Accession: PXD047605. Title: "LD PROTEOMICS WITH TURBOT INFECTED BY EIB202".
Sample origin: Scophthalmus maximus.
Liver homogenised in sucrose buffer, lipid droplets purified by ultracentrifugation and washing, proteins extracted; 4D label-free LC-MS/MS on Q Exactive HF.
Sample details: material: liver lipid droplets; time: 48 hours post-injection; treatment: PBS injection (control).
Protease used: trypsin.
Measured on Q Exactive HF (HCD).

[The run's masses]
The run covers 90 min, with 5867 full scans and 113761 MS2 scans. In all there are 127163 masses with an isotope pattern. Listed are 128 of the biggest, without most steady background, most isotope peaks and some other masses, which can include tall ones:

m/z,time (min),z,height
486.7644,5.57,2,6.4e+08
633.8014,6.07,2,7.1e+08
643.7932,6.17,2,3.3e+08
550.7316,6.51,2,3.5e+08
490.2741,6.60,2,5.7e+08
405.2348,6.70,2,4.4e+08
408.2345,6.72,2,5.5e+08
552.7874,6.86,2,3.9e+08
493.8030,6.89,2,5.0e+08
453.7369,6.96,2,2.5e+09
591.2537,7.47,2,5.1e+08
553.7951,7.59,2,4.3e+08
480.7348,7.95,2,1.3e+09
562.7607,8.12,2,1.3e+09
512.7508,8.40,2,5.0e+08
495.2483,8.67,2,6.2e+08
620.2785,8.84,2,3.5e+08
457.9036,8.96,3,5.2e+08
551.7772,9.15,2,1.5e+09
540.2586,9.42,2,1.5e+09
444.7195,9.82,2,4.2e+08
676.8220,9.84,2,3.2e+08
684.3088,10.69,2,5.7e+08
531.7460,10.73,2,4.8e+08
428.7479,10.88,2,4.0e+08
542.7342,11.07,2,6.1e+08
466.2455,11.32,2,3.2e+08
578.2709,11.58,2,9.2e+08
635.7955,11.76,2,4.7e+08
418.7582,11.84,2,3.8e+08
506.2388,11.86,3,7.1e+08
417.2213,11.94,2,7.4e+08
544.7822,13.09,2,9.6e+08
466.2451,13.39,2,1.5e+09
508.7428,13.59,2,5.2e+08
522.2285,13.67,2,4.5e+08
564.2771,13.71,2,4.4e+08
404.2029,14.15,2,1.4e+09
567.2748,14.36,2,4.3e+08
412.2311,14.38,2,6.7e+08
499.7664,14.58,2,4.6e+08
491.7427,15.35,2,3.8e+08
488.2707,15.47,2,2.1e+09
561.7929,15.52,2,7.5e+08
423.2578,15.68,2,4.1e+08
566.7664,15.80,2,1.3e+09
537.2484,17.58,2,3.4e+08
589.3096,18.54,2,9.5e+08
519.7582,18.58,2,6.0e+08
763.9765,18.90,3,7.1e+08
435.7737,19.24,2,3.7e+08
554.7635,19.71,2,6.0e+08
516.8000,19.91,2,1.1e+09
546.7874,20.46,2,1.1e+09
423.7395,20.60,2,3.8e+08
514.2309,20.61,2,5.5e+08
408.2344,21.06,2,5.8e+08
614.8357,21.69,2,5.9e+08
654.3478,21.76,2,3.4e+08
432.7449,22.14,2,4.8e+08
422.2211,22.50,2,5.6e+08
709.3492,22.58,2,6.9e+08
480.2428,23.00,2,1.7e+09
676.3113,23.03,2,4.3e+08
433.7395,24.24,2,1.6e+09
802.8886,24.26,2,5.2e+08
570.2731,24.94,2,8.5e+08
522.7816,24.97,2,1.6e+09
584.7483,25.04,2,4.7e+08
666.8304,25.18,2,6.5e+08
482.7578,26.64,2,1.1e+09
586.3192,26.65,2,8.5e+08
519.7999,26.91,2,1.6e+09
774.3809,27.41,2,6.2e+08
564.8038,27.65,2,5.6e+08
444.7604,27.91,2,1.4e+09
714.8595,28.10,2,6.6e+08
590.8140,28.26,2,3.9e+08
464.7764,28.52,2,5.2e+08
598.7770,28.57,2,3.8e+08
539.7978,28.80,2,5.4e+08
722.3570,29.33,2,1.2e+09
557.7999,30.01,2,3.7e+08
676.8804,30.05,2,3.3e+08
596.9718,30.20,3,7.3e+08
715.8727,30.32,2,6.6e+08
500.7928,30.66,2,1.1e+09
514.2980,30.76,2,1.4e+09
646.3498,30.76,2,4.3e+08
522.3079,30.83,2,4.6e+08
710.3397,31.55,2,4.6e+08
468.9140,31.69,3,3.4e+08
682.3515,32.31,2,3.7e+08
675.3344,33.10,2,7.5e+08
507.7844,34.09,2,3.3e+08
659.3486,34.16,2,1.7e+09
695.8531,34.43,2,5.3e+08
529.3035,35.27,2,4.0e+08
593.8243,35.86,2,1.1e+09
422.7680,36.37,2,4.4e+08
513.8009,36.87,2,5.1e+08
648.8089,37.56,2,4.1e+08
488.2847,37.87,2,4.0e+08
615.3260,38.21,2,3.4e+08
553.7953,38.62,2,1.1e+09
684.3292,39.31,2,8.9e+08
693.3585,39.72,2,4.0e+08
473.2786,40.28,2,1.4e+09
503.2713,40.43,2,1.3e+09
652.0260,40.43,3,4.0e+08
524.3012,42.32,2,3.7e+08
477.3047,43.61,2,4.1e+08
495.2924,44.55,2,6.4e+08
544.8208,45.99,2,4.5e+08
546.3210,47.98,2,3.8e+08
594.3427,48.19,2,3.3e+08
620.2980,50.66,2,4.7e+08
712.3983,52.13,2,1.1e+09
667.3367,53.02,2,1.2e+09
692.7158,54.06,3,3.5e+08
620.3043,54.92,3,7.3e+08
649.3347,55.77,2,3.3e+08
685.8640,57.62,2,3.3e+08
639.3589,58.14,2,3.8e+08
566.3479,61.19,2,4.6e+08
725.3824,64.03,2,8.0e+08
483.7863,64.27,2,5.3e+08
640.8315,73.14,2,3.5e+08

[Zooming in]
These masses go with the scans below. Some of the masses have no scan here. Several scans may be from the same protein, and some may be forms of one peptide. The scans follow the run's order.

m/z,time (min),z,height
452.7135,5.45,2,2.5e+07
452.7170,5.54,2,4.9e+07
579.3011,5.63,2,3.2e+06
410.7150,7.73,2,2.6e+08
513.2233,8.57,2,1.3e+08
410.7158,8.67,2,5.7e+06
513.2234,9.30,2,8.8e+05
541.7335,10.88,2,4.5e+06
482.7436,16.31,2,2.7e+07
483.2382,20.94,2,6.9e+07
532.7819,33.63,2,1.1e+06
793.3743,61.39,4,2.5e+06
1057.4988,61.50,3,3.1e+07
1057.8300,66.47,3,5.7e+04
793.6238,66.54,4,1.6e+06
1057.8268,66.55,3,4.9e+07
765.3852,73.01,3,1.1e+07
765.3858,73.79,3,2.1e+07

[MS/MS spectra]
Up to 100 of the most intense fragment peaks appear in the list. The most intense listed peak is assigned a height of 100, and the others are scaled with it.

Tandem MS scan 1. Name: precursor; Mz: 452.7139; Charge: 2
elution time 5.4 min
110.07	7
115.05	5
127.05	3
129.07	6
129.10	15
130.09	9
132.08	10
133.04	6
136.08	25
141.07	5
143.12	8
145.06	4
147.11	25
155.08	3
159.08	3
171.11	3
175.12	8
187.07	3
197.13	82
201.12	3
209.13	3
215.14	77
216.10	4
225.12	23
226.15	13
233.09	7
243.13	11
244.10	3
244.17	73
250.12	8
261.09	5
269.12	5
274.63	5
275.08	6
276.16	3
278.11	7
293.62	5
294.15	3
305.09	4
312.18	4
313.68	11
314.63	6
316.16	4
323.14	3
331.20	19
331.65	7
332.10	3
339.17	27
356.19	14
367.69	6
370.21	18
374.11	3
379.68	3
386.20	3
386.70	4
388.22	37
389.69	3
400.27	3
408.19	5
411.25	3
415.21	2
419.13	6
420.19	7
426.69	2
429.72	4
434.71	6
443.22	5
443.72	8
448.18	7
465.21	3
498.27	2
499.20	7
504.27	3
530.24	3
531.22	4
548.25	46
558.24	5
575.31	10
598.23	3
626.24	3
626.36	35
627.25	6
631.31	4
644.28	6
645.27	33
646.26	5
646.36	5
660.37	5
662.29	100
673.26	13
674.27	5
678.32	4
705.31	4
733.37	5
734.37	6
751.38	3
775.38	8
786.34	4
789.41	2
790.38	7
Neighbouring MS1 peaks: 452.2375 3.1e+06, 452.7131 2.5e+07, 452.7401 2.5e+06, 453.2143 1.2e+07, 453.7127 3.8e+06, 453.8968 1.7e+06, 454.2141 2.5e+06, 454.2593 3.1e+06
Annotation: y1 at 147.11, y2 at 244.17, y3 at 331.20, y4 at 388.22, y5 at 548.25, y5++ at 274.63, y6 at 662.29, y6++ at 331.65, y7 at 775.38, b2 at 243.13, y1-H2O at 129.10, y1-NH3 at 130.09, y2-H2O at 226.15, y4-H2O at 370.21, y5-H2O at 530.24, y5-NH3 at 531.22, y6-H2O at 644.28, y6-NH3 at 645.27, y6-NH3++ at 323.14, y7-NH3++ at 379.68, b2-H2O at 225.12, b3-H2O at 339.17, b4-H2O at 499.20, a2 at 215.14, int. GS-H2O at 127.05, int. GS at 145.06, int. NC[Carbamidomethyl] at 275.08, int. C[Carbamidomethyl]GS at 305.09, int. NC[Carbamidomethyl]G at 332.10, int. NC[Carbamidomethyl]GS at 419.13, Imm-C(cam) at 133.04
Possible peptides:
- ELNC[Carbamidomethyl]GSPK (confident, 99%)

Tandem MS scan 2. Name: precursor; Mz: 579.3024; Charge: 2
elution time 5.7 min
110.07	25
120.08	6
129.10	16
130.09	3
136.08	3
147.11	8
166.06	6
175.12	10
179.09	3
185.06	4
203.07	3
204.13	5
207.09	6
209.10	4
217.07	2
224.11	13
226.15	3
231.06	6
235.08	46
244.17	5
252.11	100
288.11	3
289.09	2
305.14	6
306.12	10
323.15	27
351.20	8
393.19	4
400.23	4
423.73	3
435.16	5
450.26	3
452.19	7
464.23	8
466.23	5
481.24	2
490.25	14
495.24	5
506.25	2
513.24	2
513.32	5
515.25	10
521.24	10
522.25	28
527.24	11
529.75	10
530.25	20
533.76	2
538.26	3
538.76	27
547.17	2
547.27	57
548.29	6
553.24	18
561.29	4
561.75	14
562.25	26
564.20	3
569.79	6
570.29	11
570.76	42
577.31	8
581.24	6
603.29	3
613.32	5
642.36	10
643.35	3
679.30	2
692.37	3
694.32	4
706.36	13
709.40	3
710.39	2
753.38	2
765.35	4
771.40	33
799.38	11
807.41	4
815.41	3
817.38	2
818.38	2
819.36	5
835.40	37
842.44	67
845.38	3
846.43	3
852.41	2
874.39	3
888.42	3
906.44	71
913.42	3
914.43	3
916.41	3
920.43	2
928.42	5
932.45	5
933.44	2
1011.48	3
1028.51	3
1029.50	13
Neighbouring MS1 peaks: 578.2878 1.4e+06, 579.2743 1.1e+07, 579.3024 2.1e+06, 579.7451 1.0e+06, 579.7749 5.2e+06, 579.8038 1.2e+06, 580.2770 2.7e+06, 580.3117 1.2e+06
Annotation: y1 at 147.11, y2 at 204.13, y3 at 351.20, y4 at 466.23, y5 at 603.29, y7 at 819.36, y8 at 932.45, y9 at 1029.50, y9++ at 515.25, b2 at 226.15, b6 at 692.37, b7 at 807.41, b9 at 1011.48, b9++ at 506.25, y1-H2O at 129.10, y1-NH3 at 130.09, y8-H2O at 914.43, precursor-H2O++ at 570.29, Imm-H at 110.07, Imm-F at 120.08
Possible peptides:
- KPLESHN[Deamidated]FGK (probable, 90%)

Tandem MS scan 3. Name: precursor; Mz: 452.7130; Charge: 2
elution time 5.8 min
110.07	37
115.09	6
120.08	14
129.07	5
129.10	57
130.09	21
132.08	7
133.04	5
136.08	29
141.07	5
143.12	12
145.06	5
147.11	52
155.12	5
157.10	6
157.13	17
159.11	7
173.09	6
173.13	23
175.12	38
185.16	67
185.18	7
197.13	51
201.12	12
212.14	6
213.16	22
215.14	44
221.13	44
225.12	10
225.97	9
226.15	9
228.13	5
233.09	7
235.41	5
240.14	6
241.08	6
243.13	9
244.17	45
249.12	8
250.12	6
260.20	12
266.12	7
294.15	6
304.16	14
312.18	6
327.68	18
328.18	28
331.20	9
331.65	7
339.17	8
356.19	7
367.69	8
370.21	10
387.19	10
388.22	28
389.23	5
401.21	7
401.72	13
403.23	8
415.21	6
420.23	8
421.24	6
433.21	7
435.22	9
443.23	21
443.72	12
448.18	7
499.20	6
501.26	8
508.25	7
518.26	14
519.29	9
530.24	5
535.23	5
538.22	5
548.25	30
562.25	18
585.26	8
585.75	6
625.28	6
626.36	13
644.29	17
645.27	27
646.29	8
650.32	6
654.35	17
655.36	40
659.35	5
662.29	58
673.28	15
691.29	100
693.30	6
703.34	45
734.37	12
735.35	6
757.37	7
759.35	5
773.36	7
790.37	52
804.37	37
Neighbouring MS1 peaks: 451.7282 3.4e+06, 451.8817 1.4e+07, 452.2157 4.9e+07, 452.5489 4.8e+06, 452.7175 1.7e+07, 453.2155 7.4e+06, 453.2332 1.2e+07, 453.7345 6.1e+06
The same precursor as scan 1 and at about the same time. Shared peaks include that scan's b2, y1, y2, y3, y4, y5, y6 and y6++.
Annotation: y1 at 147.11, y2 at 244.17, y3 at 331.20, y4 at 388.22, y5 at 548.25, y6 at 662.29, y6++ at 331.65, b2 at 243.13, y1-H2O at 129.10, y1-NH3 at 130.09, y2-H2O at 226.15, y4-H2O at 370.21, y5-H2O at 530.24, y6-H2O at 644.29, y6-NH3 at 645.27, y7-H2O at 757.37, b2-H2O at 225.12, b3-H2O at 339.17, b4-H2O at 499.20, a2 at 215.14, Imm-C(cam) at 133.04
Possible peptides:
- ELNC[Carbamidomethyl]GSPK (confident, 99%)

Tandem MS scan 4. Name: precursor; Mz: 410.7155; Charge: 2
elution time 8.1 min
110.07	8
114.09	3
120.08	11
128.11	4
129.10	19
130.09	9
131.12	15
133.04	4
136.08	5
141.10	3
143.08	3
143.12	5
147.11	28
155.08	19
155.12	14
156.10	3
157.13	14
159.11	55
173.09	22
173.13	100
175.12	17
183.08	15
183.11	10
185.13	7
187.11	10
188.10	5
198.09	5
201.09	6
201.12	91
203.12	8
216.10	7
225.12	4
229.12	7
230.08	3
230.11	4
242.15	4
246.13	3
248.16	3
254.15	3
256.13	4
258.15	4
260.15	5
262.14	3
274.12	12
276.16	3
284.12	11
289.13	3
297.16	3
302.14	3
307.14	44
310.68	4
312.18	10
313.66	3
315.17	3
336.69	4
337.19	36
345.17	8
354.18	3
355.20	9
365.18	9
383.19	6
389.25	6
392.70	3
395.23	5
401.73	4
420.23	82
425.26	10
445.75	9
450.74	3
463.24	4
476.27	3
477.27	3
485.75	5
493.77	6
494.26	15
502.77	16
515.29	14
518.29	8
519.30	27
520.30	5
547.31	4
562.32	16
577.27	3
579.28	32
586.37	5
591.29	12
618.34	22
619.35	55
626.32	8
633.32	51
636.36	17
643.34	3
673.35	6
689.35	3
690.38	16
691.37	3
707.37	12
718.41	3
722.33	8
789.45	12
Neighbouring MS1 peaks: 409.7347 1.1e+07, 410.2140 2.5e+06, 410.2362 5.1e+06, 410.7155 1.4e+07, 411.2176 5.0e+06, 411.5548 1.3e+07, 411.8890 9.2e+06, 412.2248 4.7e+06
Annotation: y1 at 147.11, y2 at 307.14, y3 at 420.23, y4 at 519.30, y4++ at 260.15, y5++ at 310.68, b2 at 201.09, b3 at 302.14, y1-H2O at 129.10, y1-NH3 at 130.09, y2-H2O at 289.13, y6-H2O++ at 337.19, b2-H2O at 183.08, b3-H2O at 284.12, b4-H2O at 383.19, a2 at 173.09, Imm-C(cam) at 133.04
Possible peptides:
- EATVLC[Carbamidomethyl]K (probable, 90%)

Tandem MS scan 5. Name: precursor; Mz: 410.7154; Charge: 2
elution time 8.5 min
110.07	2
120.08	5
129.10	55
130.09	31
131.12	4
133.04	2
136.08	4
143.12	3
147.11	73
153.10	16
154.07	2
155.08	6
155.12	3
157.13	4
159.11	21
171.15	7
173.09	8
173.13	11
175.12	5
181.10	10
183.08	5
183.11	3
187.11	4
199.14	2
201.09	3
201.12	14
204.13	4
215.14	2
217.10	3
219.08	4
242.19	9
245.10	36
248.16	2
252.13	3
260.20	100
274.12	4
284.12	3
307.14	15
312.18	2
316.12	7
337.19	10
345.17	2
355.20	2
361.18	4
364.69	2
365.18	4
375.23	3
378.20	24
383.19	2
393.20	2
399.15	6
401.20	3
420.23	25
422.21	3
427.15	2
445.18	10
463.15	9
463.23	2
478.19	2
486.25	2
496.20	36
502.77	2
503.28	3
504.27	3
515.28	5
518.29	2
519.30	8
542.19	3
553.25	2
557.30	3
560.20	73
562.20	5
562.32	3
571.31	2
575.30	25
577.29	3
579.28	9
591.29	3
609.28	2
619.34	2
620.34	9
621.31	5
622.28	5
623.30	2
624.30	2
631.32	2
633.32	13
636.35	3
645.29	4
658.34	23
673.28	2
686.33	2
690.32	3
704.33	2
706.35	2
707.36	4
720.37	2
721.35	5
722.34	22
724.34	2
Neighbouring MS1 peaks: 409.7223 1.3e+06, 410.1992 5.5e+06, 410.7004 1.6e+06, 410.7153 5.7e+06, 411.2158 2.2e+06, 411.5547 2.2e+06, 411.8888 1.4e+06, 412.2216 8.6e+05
The same precursor as scan 4 and at about the same time. Recurring here: that scan's b2, y1, y2, y3 and y4.
Annotation: y1 at 147.11, y2 at 307.14, y3 at 420.23, y4 at 519.30, y5 at 620.34, b2 at 201.09, y1-H2O at 129.10, y1-NH3 at 130.09, y6-H2O++ at 337.19, b2-H2O at 183.08, b3-H2O at 284.12, b4-H2O at 383.19, a2 at 173.09, Imm-C(cam) at 133.04
Possible peptides:
- EATVLC[Carbamidomethyl]K (likely, 75%)

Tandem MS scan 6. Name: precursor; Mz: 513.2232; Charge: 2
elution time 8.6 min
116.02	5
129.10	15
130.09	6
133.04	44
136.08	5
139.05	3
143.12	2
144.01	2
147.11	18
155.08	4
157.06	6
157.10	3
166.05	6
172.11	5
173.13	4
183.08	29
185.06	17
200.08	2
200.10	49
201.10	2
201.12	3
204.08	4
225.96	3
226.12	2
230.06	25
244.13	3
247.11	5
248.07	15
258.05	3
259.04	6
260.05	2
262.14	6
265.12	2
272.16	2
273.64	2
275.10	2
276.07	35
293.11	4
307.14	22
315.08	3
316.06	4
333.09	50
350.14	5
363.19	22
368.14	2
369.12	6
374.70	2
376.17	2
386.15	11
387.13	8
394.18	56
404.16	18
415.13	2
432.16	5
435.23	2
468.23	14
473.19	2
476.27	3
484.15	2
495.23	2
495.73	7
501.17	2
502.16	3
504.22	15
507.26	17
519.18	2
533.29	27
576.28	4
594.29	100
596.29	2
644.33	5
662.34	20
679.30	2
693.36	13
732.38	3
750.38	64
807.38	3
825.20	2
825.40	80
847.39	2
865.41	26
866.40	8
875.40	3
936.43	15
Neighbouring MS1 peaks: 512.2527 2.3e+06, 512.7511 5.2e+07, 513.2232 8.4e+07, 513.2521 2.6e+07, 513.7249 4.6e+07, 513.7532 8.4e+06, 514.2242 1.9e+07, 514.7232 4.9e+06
Annotation: y1 at 147.11, y2 at 307.14, y3 at 394.18, y4 at 507.26, y5 at 594.29, y6 at 693.36, y7 at 750.38, y8 at 865.41, b2 at 276.07, b3 at 333.09, b4 at 432.16, b5 at 519.18, y1-H2O at 129.10, y1-NH3 at 130.09, y3-H2O at 376.17, y5-H2O at 576.28, y7-H2O at 732.38, b2-H2O at 258.05, b3-H2O at 315.08, b5-H2O at 501.17, a1 at 133.04, a2 at 248.07, a4 at 404.16, precursor-H2O++ at 504.22, int. GV at 157.10, int. SI-CO at 173.13, int. SI at 201.12, int. GVS-H2O at 226.12, int. GVS at 244.13
Possible peptides:
- C[Carbamidomethyl]DGVSISC[Carbamidomethyl]K (confident, 99%)
Apparently also in the isolation window: AQYEGITDK [z=2] - b2 at 200.10, y2 at 262.14, y3 at 363.19, y4 at 476.27, y5 at 533.29, y6 at 662.34, y7 at 825.40

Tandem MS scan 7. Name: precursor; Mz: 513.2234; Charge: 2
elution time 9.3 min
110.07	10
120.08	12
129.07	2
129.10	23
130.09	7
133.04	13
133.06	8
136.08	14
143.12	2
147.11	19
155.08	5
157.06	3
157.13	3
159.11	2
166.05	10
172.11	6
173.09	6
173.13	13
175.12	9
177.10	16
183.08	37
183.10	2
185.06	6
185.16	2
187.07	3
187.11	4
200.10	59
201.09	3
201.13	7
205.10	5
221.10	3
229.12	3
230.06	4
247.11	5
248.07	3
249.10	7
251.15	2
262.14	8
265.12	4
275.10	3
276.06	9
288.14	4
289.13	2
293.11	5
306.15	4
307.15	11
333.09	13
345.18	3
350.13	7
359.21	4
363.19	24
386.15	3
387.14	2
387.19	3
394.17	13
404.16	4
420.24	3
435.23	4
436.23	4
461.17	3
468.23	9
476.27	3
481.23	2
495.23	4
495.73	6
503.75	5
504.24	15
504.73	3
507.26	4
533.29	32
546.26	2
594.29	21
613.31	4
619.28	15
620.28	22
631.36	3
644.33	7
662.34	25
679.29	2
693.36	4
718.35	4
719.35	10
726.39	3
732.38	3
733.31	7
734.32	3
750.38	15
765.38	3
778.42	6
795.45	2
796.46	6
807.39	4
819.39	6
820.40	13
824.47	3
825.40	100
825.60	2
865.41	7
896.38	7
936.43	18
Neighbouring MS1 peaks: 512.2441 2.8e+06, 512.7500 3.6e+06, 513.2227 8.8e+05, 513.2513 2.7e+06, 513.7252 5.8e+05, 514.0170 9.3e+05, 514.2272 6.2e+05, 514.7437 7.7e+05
The same precursor as scan 6. Recurring here: that scan's y1, y2, y3, y4, y5, y6, y7 and y8.
Annotation: y1 at 147.11, y2 at 307.15, y3 at 394.17, y4 at 507.26, y5 at 594.29, y6 at 693.36, y7 at 750.38, y8 at 865.41, b2 at 276.06, b3 at 333.09, y1-H2O at 129.10, y1-NH3 at 130.09, y5-NH3++ at 289.13, y7-H2O at 732.38, a1 at 133.04, a2 at 248.07
Possible peptides:
- C[Carbamidomethyl]DGVSISC[Carbamidomethyl]K (confident, 99%)
Apparently also in the isolation window: AQYEGITDK [z=2] - b2 at 200.10, y2 at 262.14, y3 at 363.19, y4 at 476.27, y5 at 533.29, y6 at 662.34, y7 at 825.40

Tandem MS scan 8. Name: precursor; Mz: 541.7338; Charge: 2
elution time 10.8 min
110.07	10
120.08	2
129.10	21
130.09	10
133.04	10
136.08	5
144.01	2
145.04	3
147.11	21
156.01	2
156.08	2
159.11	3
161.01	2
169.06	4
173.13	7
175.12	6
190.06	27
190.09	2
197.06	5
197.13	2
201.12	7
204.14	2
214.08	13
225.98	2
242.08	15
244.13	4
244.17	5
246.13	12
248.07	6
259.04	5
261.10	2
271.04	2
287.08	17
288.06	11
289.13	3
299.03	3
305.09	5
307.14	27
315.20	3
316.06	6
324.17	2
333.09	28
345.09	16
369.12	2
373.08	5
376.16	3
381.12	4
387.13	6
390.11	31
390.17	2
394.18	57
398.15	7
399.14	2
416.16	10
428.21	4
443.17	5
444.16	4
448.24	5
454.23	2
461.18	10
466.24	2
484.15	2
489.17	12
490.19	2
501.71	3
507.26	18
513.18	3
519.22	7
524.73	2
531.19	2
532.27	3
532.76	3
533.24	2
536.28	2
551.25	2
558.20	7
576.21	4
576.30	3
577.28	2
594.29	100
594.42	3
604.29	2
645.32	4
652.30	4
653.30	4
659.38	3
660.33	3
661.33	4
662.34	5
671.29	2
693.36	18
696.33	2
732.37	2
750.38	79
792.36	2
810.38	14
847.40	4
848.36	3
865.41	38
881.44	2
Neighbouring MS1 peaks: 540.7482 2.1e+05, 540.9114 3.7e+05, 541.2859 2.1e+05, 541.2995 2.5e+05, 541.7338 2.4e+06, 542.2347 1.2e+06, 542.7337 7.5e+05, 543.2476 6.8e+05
Compared with scan 7, the neutral mass is about 57.02 Da heavier. Shared peaks include scan 7's y1, y2, y3, y4, y5, y6, y7 and y8. Moved by the same mass: scan 7's b2 to 333.09, b3 to 390.11.
Annotation: y1 at 147.11, y2 at 307.14, y3 at 394.18, y4 at 507.26, y5 at 594.29, y6 at 693.36, y7 at 750.38, y8 at 865.41, b2 at 333.09, b3 at 390.11, b4 at 489.17, b5 at 576.21, y1-H2O at 129.10, y1-NH3 at 130.09, y3-H2O at 376.16, y5-NH3++ at 289.13, y7-H2O at 732.37, y8-H2O at 847.40, b5-H2O at 558.20, b6-H2O at 671.29, a1 at 190.06, a2 at 305.09, a4 at 461.18, int. SI-CO at 173.13, int. SI at 201.12, int. GVS at 244.13, int. SC[Carbamidomethyl] at 248.07, Imm-C(cam) at 133.04
Possible peptides:
- [Carbamidomethyl]-C[Carbamidomethyl]DGVSISC[Carbamidomethyl]K (probable, 90%)

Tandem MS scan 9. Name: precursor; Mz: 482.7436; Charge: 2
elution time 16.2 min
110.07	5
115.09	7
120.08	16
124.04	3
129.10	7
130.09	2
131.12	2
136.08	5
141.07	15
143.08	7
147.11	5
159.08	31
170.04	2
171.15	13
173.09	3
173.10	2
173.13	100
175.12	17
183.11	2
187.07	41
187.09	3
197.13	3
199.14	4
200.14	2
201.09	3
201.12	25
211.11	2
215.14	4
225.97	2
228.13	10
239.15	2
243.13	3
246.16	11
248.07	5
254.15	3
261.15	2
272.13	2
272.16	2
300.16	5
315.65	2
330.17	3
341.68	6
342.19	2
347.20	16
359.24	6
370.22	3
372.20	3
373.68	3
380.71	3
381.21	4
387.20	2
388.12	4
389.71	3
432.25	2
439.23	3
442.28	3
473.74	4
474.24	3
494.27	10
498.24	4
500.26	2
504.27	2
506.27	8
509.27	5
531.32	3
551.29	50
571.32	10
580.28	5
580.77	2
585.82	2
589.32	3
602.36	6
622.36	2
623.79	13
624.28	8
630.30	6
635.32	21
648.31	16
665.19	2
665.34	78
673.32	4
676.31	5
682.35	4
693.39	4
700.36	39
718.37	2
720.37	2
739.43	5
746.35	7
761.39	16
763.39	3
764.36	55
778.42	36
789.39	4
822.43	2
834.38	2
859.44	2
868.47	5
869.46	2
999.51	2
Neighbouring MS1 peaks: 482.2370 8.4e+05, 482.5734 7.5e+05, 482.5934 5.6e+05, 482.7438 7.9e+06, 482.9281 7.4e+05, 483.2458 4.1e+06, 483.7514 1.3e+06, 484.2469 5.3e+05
Annotation: y1 at 175.12, y2 at 246.16, y3 at 347.20, y4 at 494.27, y5 at 551.29, y6 at 665.34, y7 at 778.42, y7++ at 389.71, b2 at 187.07, b3 at 300.16, y6-NH3 at 648.31, y7-NH3 at 761.39, y7-H2O++ at 380.71, a2 at 159.08, a3 at 272.16, precursor-H2O++ at 473.74, precursor-NH3++ at 474.24, Imm-F at 120.08
Possible peptides:
- GELNGFTAR (probable, 90%)

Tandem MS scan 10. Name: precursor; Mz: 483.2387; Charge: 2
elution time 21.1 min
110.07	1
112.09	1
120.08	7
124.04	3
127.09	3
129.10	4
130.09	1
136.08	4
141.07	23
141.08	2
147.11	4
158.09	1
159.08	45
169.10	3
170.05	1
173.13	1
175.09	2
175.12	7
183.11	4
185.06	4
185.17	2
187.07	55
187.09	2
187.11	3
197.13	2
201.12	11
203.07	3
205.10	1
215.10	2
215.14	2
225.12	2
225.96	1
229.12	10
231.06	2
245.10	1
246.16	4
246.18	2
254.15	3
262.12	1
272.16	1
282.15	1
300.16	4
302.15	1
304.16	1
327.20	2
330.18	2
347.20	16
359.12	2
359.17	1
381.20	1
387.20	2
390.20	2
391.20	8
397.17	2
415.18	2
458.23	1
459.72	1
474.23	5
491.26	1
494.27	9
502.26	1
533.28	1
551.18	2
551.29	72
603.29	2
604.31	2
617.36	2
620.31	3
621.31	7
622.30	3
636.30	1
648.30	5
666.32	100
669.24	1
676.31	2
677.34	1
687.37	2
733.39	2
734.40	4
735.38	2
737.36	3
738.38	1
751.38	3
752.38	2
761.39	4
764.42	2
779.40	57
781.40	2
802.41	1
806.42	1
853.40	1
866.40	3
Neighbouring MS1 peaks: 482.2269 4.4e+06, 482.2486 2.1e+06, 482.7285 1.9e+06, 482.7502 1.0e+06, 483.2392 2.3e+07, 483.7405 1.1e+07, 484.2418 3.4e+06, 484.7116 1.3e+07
Against scan 9, this peptide measures about 0.99 Da heavier. Recurring here: scan 9's b2, b3, y1, y2, y3, y4 and y5. Shifted by that mass, divided by the ion's charge: that scan's y6 to 666.32, y7 to 779.40, y7++ to 390.20.
Annotation: y1 at 175.12, y2 at 246.16, y3 at 347.20, y4 at 494.27, y5 at 551.29, y6 at 666.32, y7 at 779.40, y7++ at 390.20, b2 at 187.07, b3 at 300.16, b4 at 415.18, y1-NH3 at 158.09, y3-NH3 at 330.18, y5-H2O at 533.28, y6-H2O at 648.30, y7-H2O at 761.39, y7-H2O++ at 381.20, b3-H2O at 282.15, b4-H2O at 397.17, a2 at 159.08, a3 at 272.16, precursor-H2O++ at 474.23, int. LN[Deamidated]-CO at 201.12, int. GF at 205.10, int. LN[Deamidated] at 229.12, Imm-R-NH3 at 112.09, Imm-F at 120.08
Possible peptides:
- GELN[Deamidated]GFTAR (confident, 99%)

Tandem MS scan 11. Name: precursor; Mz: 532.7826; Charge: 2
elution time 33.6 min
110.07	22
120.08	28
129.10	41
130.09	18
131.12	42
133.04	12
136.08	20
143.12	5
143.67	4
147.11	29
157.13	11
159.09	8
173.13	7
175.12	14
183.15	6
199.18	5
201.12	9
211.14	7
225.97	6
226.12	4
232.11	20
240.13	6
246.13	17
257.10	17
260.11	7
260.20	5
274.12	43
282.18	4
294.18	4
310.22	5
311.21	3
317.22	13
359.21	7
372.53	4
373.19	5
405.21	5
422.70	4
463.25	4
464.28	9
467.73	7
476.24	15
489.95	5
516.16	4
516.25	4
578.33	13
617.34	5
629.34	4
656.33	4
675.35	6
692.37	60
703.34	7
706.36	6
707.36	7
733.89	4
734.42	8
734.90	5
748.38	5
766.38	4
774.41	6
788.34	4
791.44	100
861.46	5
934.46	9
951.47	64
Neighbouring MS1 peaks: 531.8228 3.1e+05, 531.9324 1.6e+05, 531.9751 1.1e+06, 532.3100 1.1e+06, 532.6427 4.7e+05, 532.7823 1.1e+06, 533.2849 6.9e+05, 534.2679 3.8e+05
Annotation: y1 at 147.11, y2 at 260.20, y3 at 317.22, y4 at 464.28, y5 at 578.33, y6 at 692.37, y7 at 791.44, y8 at 951.47, y8++ at 476.24, b2 at 274.12, b3 at 373.19, y1-H2O at 129.10, y1-NH3 at 130.09, y6-NH3 at 675.35, y7-NH3 at 774.41, y8-NH3 at 934.46, y8-NH3++ at 467.73, b7-NH3 at 788.34, a2 at 246.13, int. C[Carbamidomethyl]V-CO at 232.11, int. C[Carbamidomethyl]V at 260.11, Imm-F at 120.08, Imm-C(cam) at 133.04
Possible peptides:
- IC[Carbamidomethyl]VNNFGLK (confident, 99%)

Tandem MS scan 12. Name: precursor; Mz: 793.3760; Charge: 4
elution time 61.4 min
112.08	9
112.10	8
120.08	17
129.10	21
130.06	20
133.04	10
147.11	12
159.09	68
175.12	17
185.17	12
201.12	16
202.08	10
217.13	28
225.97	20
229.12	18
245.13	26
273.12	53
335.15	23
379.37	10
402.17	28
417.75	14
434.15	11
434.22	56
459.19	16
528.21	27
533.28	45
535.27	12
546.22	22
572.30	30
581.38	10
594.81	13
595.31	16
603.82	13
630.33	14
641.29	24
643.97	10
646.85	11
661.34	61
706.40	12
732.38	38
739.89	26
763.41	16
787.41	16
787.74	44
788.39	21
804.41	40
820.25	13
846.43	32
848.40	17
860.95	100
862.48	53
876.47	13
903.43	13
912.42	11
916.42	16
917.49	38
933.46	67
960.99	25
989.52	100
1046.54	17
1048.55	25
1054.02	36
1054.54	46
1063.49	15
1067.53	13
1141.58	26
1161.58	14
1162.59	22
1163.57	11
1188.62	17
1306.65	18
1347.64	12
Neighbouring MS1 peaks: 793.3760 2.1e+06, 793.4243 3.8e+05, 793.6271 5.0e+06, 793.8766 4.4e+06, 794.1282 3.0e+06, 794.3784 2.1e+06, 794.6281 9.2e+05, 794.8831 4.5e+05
Annotation: y1 at 175.12, y2 at 335.15, y3 at 434.22, y4 at 533.28, y5 at 661.34, y6 at 732.38, y7 at 846.43, y8 at 933.46, y9 at 1046.54, y10 at 1161.58, y11 at 1347.64, b2 at 229.12, b6 at 706.40, b7 at 763.41, b8 at 862.48, b9 at 1048.55, b11++ at 603.82, b15++ at 848.40, b16++ at 912.42, y8-NH3 at 916.42, b11-H2O at 1188.62, b11-H2O++ at 594.81, b11-NH3++ at 595.31, b16-H2O++ at 903.43, a2 at 201.12, Imm-C(cam) at 133.04, Imm-W at 159.09
Possible peptides:
- VELLHNGVWGTVC[Carbamidomethyl]DDQWDISNAQVVC[Carbamidomethyl]R (confident, 99%)

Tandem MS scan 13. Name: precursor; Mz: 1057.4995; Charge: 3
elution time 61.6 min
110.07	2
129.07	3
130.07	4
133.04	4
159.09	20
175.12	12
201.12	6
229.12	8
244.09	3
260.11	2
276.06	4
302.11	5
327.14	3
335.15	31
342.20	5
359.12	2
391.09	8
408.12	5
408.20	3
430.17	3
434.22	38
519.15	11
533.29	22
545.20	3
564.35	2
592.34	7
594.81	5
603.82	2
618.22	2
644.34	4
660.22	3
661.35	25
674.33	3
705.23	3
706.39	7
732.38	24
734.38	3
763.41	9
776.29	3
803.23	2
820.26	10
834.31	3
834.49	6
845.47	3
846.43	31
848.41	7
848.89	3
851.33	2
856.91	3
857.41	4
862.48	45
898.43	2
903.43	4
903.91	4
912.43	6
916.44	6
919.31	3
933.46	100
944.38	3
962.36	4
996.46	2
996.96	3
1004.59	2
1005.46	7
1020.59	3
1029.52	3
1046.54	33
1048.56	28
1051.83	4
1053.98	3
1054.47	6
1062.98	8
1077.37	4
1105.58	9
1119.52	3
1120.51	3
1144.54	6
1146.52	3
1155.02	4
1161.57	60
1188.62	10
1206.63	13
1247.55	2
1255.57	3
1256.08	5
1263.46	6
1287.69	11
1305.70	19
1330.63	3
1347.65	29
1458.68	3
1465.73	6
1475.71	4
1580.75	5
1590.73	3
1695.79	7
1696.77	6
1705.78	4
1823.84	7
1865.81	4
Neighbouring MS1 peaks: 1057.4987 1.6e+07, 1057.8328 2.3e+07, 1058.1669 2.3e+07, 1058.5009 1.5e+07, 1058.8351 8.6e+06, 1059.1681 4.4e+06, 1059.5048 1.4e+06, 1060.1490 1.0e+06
The same neutral mass as scan 12, at another charge and at about the same time. The peaks in common include scan 12's y4, y5, y6, y7, y8, y9, y10 and y11.
Annotation: y1 at 175.12, y2 at 335.15, y3 at 434.22, y4 at 533.29, y5 at 661.35, y6 at 732.38, y7 at 846.43, y8 at 933.46, y9 at 1046.54, y10 at 1161.57, y11 at 1347.65, y11++ at 674.33, y12 at 1475.71, y13 at 1590.73, y15 at 1865.81, b2 at 229.12, b3 at 342.20, b5 at 592.34, b6 at 706.39, b7 at 763.41, b8 at 862.48, b9 at 1048.56, b10 at 1105.58, b11 at 1206.63, b11++ at 603.82, b12 at 1305.70, b13 at 1465.73, b14 at 1580.75, b15 at 1695.79, b16 at 1823.84, b16++ at 912.43, b17++ at 1005.46, b18++ at 1062.98, b19++ at 1119.52, b22++ at 1255.57, y8-NH3 at 916.44, y9-NH3 at 1029.52, y10-NH3 at 1144.54, y11-NH3 at 1330.63, y12-NH3 at 1458.68, b11-H2O at 1188.62, b11-H2O++ at 594.81, b12-H2O at 1287.69, b16-NH3++ at 903.91, b17-H2O++ at 996.46, b17-NH3++ at 996.96, b18-H2O++ at 1053.98, b18-NH3++ at 1054.47, a2 at 201.12, a5 at 564.35, a8 at 834.49, int. DQ at 244.09, int. VC[Carbamidomethyl] at 260.11, int. C[Carbamidomethyl]D at 276.06, int. WD at 302.11, int. DDQ at 359.12, int. C[Carbamidomethyl]DD at 391.09, int. HNGV at 408.20, int. DQW at 430.17, int. C[Carbamidomethyl]DDQ at 519.15, int. DDQW at 545.20, Imm-H at 110.07, Imm-C(cam) at 133.04, Imm-W at 159.09, b22++ M+1 at 1256.08
Possible peptides:
- VELLHNGVWGTVC[Carbamidomethyl]DDQWDISNAQVVC[Carbamidomethyl]R (confident, 99%)

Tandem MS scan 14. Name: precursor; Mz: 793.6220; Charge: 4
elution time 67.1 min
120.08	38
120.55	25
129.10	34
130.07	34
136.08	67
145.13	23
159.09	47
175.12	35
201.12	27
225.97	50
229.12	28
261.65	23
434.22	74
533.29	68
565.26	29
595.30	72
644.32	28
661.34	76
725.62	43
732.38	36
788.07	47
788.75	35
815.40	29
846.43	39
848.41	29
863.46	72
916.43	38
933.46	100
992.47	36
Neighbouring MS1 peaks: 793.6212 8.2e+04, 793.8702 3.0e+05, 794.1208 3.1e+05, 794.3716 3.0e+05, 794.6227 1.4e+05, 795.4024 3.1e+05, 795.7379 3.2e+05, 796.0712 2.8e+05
Compared with scan 13, the neutral mass is about 0.98 Da heavier. The peaks in common include that scan's b2, y1, y3, y4, y5, y6, y7 and y8. Shifted by that mass: scan 13's b8 to 863.46.
Annotation: y1 at 175.12, y3 at 434.22, y4 at 533.29, y5 at 661.34, y6 at 732.38, y7 at 846.43, y8 at 933.46, b2 at 229.12, b8 at 863.46, y5-NH3 at 644.32, y8-NH3 at 916.43, b11-H2O++ at 595.30, a2 at 201.12, Imm-W at 159.09
Possible peptides:
- VELLHN[Deamidated]GVWGTVC[Carbamidomethyl]DDQWDISNAQVVC[Carbamidomethyl]R (probable, 90%)

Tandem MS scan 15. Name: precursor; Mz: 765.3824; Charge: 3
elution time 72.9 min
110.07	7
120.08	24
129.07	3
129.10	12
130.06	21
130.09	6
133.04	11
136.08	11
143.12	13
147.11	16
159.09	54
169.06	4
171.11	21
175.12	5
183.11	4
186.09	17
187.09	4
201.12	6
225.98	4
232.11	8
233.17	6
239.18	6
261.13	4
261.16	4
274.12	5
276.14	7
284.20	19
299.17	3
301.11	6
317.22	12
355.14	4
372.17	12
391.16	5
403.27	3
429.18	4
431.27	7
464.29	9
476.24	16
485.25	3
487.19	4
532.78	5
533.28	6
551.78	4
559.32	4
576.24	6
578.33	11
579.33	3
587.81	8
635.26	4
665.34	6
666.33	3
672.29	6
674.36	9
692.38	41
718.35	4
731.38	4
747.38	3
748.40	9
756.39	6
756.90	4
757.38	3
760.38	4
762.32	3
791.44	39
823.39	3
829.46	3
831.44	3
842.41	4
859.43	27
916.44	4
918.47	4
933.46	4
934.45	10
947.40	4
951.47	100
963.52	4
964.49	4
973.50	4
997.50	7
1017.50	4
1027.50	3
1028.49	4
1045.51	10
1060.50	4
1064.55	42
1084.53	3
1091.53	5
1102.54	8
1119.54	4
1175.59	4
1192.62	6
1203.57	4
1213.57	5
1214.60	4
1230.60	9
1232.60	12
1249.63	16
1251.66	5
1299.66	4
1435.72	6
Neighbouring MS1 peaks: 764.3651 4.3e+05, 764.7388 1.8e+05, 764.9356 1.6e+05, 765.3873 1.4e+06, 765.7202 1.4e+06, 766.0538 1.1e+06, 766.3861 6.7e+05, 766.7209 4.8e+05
Against scan 11, the neutral mass is about 1229.57 Da heavier. The peaks in common include scan 11's y1, y3, y4, y5, y6, y7, y8 and y8++.
Annotation: y1 at 147.11, y3 at 317.22, y4 at 464.29, y5 at 578.33, y6 at 692.38, y7 at 791.44, y8 at 951.47, y8++ at 476.24, y9 at 1064.55, y9++ at 532.78, y10 at 1192.62, y11 at 1249.63, y12 at 1435.72, y12++ at 718.35, b2 at 171.11, b3 at 284.20, b4 at 431.27, b5 at 559.32, b6 at 674.36, b7 at 731.38, b8 at 859.43, b9 at 1045.51, b10 at 1102.54, b11 at 1230.60, y1-H2O at 129.10, y1-NH3 at 130.09, y8-NH3 at 934.45, y10-NH3 at 1175.59, y11-NH3 at 1232.60, b8-NH3 at 842.41, b9-H2O at 1027.50, b9-NH3 at 1028.49, b10-H2O at 1084.53, b11-NH3 at 1213.57, a2 at 143.12, a4 at 403.27, a8 at 831.44, int. GQ at 186.09, int. IF-CO at 233.17, int. IF at 261.16, int. IC[Carbamidomethyl] at 274.12, int. FQ at 276.14, int. GQI at 299.17, int. QN[Deamidated]G at 301.11, int. GQW at 372.17, int. FQN[Deamidated] at 391.16, int. QN[Deamidated]GQ at 429.18, int. WGQI at 485.25, int. N[Deamidated]GQW at 487.19, Imm-F at 120.08, Imm-C(cam) at 133.04, Imm-W at 159.09, y9++ M+1 at 533.28
Possible peptides:
- VAIFQN[Deamidated]GQWGQIC[Carbamidomethyl]VNNFGLK (confident, 98%)

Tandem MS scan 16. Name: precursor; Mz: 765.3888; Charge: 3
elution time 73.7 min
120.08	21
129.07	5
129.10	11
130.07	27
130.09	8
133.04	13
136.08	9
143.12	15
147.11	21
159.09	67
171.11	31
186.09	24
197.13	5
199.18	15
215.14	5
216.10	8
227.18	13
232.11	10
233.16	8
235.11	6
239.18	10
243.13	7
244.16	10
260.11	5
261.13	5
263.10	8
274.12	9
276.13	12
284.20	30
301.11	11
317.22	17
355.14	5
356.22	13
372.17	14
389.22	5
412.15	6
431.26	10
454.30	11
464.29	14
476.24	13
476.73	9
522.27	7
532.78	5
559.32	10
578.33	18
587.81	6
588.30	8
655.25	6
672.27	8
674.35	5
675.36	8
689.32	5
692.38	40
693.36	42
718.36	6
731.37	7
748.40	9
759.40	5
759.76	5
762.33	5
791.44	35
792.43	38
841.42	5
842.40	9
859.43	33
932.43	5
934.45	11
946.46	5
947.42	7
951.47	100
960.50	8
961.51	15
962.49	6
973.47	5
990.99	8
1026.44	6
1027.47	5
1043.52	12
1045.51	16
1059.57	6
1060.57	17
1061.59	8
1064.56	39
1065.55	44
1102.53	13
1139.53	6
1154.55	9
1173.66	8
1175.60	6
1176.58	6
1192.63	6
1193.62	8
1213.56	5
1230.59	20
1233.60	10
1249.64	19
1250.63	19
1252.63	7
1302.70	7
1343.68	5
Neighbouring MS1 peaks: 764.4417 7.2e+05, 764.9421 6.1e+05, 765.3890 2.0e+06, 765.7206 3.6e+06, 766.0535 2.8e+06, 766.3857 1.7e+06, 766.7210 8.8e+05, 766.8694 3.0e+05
Same precursor as scan 15. Shared peaks include that scan's y7, y8, y8++, y9, y9++, y10, y11 and y12++.
Annotation: y1 at 147.11, y3 at 317.22, y4 at 464.29, y5 at 578.33, y6 at 692.38, y7 at 791.44, y8 at 951.47, y8++ at 476.24, y9 at 1064.56, y9++ at 532.78, y10 at 1192.63, y11 at 1249.64, y12++ at 718.36, b2 at 171.11, b3 at 284.20, b4 at 431.26, b5 at 559.32, b6 at 674.35, b7 at 731.37, b8 at 859.43, b9 at 1045.51, b10 at 1102.53, b11 at 1230.59, b12 at 1343.68, y1-H2O at 129.10, y1-NH3 at 130.09, y8-NH3 at 934.45, y10-NH3 at 1175.60, y10-NH3++ at 588.30, b8-H2O at 841.42, b8-NH3 at 842.40, b11-NH3 at 1213.56, a2 at 143.12, int. GQ at 186.09, int. C[Carbamidomethyl]V-CO at 232.11, int. C[Carbamidomethyl]V at 260.11, int. IC[Carbamidomethyl] at 274.12, int. FQ at 276.13, int. QN[Deamidated]G at 301.11, int. GQW at 372.17, int. IFQ at 389.22, Imm-F at 120.08, Imm-C(cam) at 133.04, Imm-W at 159.09
Possible peptides:
- VAIFQN[Deamidated]GQWGQIC[Carbamidomethyl]VNNFGLK (confident, 98%)

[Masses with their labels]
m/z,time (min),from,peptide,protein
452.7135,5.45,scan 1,ELNC[Carbamidomethyl]GSPK,Soluble scavenger receptor cysteine-rich domain-containing protein SSC5D (A0A2U9CTD0)
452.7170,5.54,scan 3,ELNC[Carbamidomethyl]GSPK,Soluble scavenger receptor cysteine-rich domain-containing protein SSC5D (A0A2U9CTD0)
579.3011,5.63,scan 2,KPLESHN[Deamidated]FGK,Soluble scavenger receptor cysteine-rich domain-containing protein SSC5D (A0A2U9CTD0)
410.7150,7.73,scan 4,EATVLC[Carbamidomethyl]K,Soluble scavenger receptor cysteine-rich domain-containing protein SSC5D (A0A2U9CTD0)
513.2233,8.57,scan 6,C[Carbamidomethyl]DGVSISC[Carbamidomethyl]K,Soluble scavenger receptor cysteine-rich domain-containing protein SSC5D (A0A2U9CTD0)
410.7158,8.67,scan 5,EATVLC[Carbamidomethyl]K (uncertain),"Soluble scavenger receptor cysteine-rich domain-containing protein SSC5D (A0A2U9CTD0), if the peptide is right"
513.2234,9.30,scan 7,C[Carbamidomethyl]DGVSISC[Carbamidomethyl]K,Soluble scavenger receptor cysteine-rich domain-containing protein SSC5D (A0A2U9CTD0)
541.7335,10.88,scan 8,[Carbamidomethyl]-C[Carbamidomethyl]DGVSISC[Carbamidomethyl]K,Soluble scavenger receptor cysteine-rich domain-containing protein SSC5D (A0A2U9CTD0)
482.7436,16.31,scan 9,GELNGFTAR,Soluble scavenger receptor cysteine-rich domain-containing protein SSC5D (A0A2U9CTD0)
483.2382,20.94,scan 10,GELN[Deamidated]GFTAR,Soluble scavenger receptor cysteine-rich domain-containing protein SSC5D (A0A2U9CTD0)
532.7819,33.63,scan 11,IC[Carbamidomethyl]VNNFGLK,Soluble scavenger receptor cysteine-rich domain-containing protein SSC5D (A0A2U9CTD0)
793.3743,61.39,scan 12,VELLHNGVWGTVC[Carbamidomethyl]DDQWDISNAQVVC[Carbamidomethyl]R,Soluble scavenger receptor cysteine-rich domain-containing protein SSC5D (A0A2U9CTD0)
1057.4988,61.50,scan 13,VELLHNGVWGTVC[Carbamidomethyl]DDQWDISNAQVVC[Carbamidomethyl]R,Soluble scavenger receptor cysteine-rich domain-containing protein SSC5D (A0A2U9CTD0)
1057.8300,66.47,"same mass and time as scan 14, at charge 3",VELLHN[Deamidated]GVWGTVC[Carbamidomethyl]DDQWDISNAQVVC[Carbamidomethyl]R,Soluble scavenger receptor cysteine-rich domain-containing protein SSC5D (A0A2U9CTD0)
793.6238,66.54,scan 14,VELLHN[Deamidated]GVWGTVC[Carbamidomethyl]DDQWDISNAQVVC[Carbamidomethyl]R,Soluble scavenger receptor cysteine-rich domain-containing protein SSC5D (A0A2U9CTD0)
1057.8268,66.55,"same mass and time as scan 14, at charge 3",VELLHN[Deamidated]GVWGTVC[Carbamidomethyl]DDQWDISNAQVVC[Carbamidomethyl]R,Soluble scavenger receptor cysteine-rich domain-containing protein SSC5D (A0A2U9CTD0)
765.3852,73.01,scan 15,VAIFQN[Deamidated]GQWGQIC[Carbamidomethyl]VNNFGLK,Soluble scavenger receptor cysteine-rich domain-containing protein SSC5D (A0A2U9CTD0)
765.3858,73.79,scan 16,VAIFQN[Deamidated]GQWGQIC[Carbamidomethyl]VNNFGLK,Soluble scavenger receptor cysteine-rich domain-containing protein SSC5D (A0A2U9CTD0)

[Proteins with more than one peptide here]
- Scans 1, 2, 3, 4, 6, 7, 8, 9, 10, 11, 12, 13, 14, 15 and 16: 8 peptides of Soluble scavenger receptor cysteine-rich domain-containing protein SSC5D (SMAX5B_008157, A0A2U9CTD0). These scans cover residues 575-628, 648-656 and 674-700 of its 1497 residues. Scan 5 may belong here too.